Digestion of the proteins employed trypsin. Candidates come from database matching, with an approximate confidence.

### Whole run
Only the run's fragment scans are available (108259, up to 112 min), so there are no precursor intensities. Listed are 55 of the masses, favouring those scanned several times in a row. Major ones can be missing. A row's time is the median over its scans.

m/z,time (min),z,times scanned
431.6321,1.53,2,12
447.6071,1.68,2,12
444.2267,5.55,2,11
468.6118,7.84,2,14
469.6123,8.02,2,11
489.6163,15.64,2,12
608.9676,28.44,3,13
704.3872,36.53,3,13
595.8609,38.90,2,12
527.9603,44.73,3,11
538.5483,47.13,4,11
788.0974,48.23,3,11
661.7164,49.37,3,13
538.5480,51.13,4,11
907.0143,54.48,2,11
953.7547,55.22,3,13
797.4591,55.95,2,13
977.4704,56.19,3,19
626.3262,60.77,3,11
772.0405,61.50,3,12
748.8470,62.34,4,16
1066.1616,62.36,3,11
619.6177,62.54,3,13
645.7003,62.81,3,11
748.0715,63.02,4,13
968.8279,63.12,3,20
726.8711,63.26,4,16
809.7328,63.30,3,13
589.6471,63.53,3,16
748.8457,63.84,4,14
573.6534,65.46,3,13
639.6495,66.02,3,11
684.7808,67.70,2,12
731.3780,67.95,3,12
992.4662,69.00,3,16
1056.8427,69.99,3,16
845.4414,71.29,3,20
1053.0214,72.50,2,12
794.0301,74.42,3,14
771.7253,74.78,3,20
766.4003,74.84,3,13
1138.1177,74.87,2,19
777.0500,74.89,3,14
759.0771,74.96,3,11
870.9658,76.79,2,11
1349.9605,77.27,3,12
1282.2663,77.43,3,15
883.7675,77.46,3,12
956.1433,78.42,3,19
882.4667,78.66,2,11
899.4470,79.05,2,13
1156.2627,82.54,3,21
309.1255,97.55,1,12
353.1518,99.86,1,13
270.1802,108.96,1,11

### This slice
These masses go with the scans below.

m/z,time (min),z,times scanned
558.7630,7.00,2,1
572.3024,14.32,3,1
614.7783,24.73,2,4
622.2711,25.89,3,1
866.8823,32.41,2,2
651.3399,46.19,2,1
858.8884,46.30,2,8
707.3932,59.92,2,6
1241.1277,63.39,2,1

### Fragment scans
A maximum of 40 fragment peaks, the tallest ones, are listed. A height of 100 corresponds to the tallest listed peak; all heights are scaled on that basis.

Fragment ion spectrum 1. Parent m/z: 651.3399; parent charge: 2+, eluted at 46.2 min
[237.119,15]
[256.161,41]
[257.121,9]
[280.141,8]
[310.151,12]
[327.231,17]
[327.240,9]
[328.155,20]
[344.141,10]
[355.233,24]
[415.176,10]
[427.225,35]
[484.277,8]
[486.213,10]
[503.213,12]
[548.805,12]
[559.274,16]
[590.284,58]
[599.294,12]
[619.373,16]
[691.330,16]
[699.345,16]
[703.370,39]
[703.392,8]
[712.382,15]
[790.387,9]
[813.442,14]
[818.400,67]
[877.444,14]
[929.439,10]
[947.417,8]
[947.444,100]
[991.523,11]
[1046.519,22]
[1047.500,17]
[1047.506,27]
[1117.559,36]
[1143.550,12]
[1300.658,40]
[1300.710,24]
Putative peptide: IAAVEDLYVAHT
Reliability: 0.99
Other candidates: none
Marked peaks:
b3: 256.16
y2: 257.12
y3-18: 310.15
y3: 328.16
internal-VED: 344.14
b4: 355.23
internal-AVED: 415.18
y4: 427.23
b5: 484.28
y10^2+: 559.27
y5: 590.28
b6: 599.29
y6: 703.37
b7: 712.38
y7: 818.40
y8-18: 929.44
y8: 947.44
y9: 1046.52
y10: 1117.56

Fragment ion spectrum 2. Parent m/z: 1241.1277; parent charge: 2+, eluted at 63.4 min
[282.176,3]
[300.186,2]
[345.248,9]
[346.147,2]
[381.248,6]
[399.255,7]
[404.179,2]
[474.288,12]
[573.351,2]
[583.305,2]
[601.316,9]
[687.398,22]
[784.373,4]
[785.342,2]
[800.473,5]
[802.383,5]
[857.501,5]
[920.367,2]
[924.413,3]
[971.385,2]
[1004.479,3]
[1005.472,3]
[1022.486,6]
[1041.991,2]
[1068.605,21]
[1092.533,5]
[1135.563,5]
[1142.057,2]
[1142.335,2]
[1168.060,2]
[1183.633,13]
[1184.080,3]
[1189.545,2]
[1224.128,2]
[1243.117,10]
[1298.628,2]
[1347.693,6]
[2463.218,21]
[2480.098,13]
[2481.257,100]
Putative peptide: VVTVSDSNGYIYDPNGINVEVVK
Reliability: 0.99
Other candidates: none
Marked peaks:
b3-18: 282.18
b3: 300.19
y3: 345.25
b4-18: 381.25
b4: 399.26
y4: 474.29
y5: 573.35
b6-18: 583.31
b6: 601.32
y6: 687.40
b8-18: 784.37
y7: 800.47
b8: 802.38
y8: 857.50
b10-18: 1004.48
b10-17: 1005.47
b10: 1022.49
y19^2+: 1041.99
y10: 1068.61
b11: 1135.56
y21^2+: 1142.06
y11: 1183.63
b12: 1298.63

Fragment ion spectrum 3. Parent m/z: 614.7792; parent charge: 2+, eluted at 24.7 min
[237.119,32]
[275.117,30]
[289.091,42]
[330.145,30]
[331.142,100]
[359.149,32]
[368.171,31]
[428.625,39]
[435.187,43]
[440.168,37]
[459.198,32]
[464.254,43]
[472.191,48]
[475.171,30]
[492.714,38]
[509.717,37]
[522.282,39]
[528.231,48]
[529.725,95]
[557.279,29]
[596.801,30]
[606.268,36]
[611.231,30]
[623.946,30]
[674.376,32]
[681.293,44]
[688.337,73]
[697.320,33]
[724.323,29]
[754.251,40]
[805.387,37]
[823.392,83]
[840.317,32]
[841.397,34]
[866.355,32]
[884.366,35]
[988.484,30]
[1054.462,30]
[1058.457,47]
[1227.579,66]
Putative peptide: GLC[Carbamidomethyl]GADEHTIVG
Reliability: 0.99
Other candidates: none
Marked peaks:
internal-C[Carbamidomethyl]GA: 289.09
b3: 331.14
b5: 459.20
y10^2+: 529.73
parent-17^2+: 606.27
y8-18: 823.39
b8: 840.32
y8: 841.40
b10: 1054.46
y10: 1058.46

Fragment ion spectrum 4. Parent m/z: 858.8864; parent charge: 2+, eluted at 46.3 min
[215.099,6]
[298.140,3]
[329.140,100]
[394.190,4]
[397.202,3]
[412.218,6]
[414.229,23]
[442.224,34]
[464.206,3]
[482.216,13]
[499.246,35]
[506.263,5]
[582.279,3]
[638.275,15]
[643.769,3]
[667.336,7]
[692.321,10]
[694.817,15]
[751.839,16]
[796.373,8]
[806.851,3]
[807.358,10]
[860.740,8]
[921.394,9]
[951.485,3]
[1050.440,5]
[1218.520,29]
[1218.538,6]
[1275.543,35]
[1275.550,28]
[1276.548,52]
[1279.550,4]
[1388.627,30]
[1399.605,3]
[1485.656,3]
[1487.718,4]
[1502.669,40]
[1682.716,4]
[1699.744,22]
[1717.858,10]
Putative peptide: DVNIGPAENDGEDLMK
Reliability: 0.99
Other candidates: none
Marked peaks:
b2: 215.10
internal-PAE: 298.14
b3: 329.14
a4: 414.23
b4: 442.22
b5-17: 482.22
b5: 499.25
y4: 506.26
y12^2+: 638.28
b7: 667.34
y6: 692.32
y13^2+: 694.82
y14^2+: 751.84
b8: 796.37
y7: 807.36
y8: 921.39
y9: 1050.44
y11: 1218.54
y12: 1275.55
y13: 1388.63
y14-17: 1485.66
y14: 1502.67

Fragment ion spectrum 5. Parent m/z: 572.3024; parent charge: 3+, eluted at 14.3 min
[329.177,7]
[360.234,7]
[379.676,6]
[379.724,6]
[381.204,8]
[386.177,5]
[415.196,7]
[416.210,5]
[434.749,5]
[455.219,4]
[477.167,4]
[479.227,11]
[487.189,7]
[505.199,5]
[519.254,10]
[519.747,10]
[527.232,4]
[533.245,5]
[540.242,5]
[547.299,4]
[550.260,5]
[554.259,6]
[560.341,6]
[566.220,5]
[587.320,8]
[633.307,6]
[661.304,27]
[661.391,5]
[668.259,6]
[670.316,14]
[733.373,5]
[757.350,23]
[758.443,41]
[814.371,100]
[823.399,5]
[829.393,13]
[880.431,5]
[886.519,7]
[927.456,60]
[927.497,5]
Putative peptide: FTHFQPAQPTTVGKR
Reliability: 0.99
Other candidates: none
Marked peaks:
y3: 360.23
b6^2+: 379.68
y7^2+: 379.72
b3: 386.18
b7^2+: 415.20
y8-18^2+: 434.75
b8^2+: 479.23
b4: 533.25
y5: 560.34
a5: 633.31
b5: 661.30
y6: 661.39
y7: 758.44
b7: 829.39
y8: 886.52

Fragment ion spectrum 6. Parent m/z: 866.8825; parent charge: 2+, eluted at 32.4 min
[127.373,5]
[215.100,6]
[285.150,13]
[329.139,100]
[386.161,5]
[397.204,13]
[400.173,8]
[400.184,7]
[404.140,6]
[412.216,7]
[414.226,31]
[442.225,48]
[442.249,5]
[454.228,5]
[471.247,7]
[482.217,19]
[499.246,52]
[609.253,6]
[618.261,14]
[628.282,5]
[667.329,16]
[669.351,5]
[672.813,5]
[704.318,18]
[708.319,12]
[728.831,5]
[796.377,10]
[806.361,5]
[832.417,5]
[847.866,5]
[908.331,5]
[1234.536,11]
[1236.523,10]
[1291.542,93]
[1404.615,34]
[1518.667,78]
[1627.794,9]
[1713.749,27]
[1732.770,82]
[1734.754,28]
Against scan 4, the neutral mass is about 15.99 Da heavier. Shared peaks include scan 4's b2, b3, b4, b5, b7 and b8. Shifted by that mass: that scan's y6 to 708.32, y11 to 1234.54, y12 to 1291.54, y13 to 1404.62, y14 to 1518.67.
Putative peptide: DVNIGPAENDGEDLM[Oxidation]K
Reliability: 0.90
Other candidates: none
Marked peaks:
b2: 215.10
b3: 329.14
b4: 442.23
b5-17: 482.22
b5: 499.25
y11-17^2+: 609.25
b7: 667.33
y6: 708.32
b8: 796.38
y11: 1234.54
y12: 1291.54
y13: 1404.62
y14: 1518.67

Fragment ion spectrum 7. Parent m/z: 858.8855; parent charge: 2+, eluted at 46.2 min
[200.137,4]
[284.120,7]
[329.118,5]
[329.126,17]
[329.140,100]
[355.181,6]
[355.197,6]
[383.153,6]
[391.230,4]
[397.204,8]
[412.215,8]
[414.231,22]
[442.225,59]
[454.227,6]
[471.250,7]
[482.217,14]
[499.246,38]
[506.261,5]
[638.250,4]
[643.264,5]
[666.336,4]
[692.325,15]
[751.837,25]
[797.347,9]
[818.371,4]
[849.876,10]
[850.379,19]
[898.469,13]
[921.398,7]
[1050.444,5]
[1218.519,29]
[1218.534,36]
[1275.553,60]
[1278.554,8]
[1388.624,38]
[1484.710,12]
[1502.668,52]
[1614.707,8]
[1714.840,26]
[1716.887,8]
The same precursor as scan 4 and at about the same time. Recurring here: that scan's y6, y8, y9, y11, y12, y13, y14 and y14^2+.
Putative peptide: DVNIGPAENDGEDLMK
Reliability: 0.99
Other candidates: none
Marked peaks:
b3: 329.14
y3: 391.23
a4: 414.23
b4: 442.23
a5: 471.25
b5-17: 482.22
b5: 499.25
y4: 506.26
y6: 692.33
y14^2+: 751.84
parent-18^2+: 849.88
parent-17^2+: 850.38
y8: 921.40
y9: 1050.44
y11: 1218.53
y12: 1275.55
y13: 1388.62
y14: 1502.67

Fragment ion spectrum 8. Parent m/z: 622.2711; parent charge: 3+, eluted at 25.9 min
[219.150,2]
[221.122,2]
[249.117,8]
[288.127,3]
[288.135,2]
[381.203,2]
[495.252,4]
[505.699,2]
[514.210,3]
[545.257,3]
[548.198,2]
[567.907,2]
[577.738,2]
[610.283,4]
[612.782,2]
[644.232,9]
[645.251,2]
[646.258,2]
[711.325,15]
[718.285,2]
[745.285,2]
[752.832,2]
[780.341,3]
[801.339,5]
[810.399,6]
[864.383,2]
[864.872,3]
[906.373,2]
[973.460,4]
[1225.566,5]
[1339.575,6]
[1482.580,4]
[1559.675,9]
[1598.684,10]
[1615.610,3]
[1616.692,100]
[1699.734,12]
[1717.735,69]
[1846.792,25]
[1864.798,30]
Putative peptide: FTGGYDHNYVTDNYAK
Reliability: 0.99
Other candidates: none
Marked peaks:
b3-18: 288.14
y4: 495.25
b10^2+: 577.74
y5: 610.28
y10^2+: 612.78
y6: 711.33
y13^2+: 780.34
y7: 810.40
y8: 973.46
y11: 1339.58
y13: 1559.68
y14-18: 1598.68
y14: 1616.69
y15-18: 1699.73
y15: 1717.74
parent: 1864.80

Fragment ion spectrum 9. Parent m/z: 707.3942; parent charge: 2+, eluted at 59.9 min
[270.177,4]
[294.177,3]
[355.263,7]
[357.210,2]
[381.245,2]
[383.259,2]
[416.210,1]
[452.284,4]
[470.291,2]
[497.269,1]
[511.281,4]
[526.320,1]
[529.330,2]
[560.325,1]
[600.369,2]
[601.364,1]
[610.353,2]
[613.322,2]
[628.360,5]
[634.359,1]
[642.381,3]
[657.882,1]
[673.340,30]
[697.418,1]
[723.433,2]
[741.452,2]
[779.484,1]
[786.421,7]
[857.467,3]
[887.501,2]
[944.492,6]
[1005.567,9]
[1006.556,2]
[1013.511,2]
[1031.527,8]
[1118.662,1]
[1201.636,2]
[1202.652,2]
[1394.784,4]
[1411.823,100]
Putative peptide: VIGLSSALPAIC[Carbamidomethyl]GR
Reliability: 0.99
Other candidates: none
Marked peaks:
b3: 270.18
b4: 383.26
b5-18: 452.28
b5: 470.29
a7: 600.37
b7-18: 610.35
b7: 628.36
y6: 673.34
b8-18: 723.43
b8: 741.45
y7: 786.42
y8: 857.47
y9: 944.49
y10-18: 1013.51
y10: 1031.53
y12: 1201.64

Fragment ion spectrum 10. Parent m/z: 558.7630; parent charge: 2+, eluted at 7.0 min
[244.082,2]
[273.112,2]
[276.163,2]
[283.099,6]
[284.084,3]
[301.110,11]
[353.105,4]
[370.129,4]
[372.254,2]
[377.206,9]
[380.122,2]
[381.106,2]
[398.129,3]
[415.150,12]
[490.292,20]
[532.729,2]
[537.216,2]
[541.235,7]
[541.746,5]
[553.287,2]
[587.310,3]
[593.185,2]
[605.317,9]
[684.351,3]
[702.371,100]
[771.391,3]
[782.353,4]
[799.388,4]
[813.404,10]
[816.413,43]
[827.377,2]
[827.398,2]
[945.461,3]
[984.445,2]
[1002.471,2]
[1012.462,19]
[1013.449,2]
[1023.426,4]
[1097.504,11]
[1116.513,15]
Putative peptide: NGENPDLTTR
Reliability: 0.99
Other candidates: none
Marked peaks:
a3: 273.11
y2: 276.16
b3-18: 283.10
b3-17: 284.08
b3: 301.11
y3: 377.21
b4-17: 398.13
b4: 415.15
y4: 490.29
y5-18: 587.31
y5: 605.32
y6-18: 684.35
y6: 702.37
y7-17: 799.39
y7: 816.41
y8: 945.46
y9: 1002.47
parent: 1116.51

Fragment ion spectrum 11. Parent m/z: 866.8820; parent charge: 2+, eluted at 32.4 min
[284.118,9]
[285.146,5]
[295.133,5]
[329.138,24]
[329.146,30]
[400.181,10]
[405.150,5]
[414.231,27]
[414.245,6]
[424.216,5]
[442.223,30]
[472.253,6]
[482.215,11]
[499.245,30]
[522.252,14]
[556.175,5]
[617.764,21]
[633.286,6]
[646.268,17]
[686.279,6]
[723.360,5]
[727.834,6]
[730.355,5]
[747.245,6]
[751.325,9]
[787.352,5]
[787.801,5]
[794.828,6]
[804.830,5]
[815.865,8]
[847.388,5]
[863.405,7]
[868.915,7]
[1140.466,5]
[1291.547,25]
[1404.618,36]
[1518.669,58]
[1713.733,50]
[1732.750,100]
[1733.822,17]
The same precursor as scan 6 and at about the same time. Recurring here: scan 6's b3, b4, b5, y12, y13 and y14.
Putative peptide: DVNIGPAENDGEDLM[Oxidation]K
Reliability: 0.90
Other candidates: none
Marked peaks:
b3: 329.15
a4: 414.23
b4-18: 424.22
b4: 442.22
b5-17: 482.22
b5: 499.25
y4: 522.25
y11^2+: 617.76
y5-18: 633.29
y12^2+: 646.27
y14-17^2+: 751.33
y12: 1291.55
y13: 1404.62
y14: 1518.67
parent: 1732.75

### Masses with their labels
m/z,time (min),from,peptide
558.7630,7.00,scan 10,NGENPDLTTR
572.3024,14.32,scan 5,FTHFQPAQPTTVGKR
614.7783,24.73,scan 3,GLC[Carbamidomethyl]GADEHTIVG
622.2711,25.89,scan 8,FTGGYDHNYVTDNYAK
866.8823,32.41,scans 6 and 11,DVNIGPAENDGEDLM[Oxidation]K
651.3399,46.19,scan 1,IAAVEDLYVAHT
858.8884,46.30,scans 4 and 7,DVNIGPAENDGEDLMK
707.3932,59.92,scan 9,VIGLSSALPAIC[Carbamidomethyl]GR
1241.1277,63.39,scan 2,VVTVSDSNGYIYDPNGINVEVVK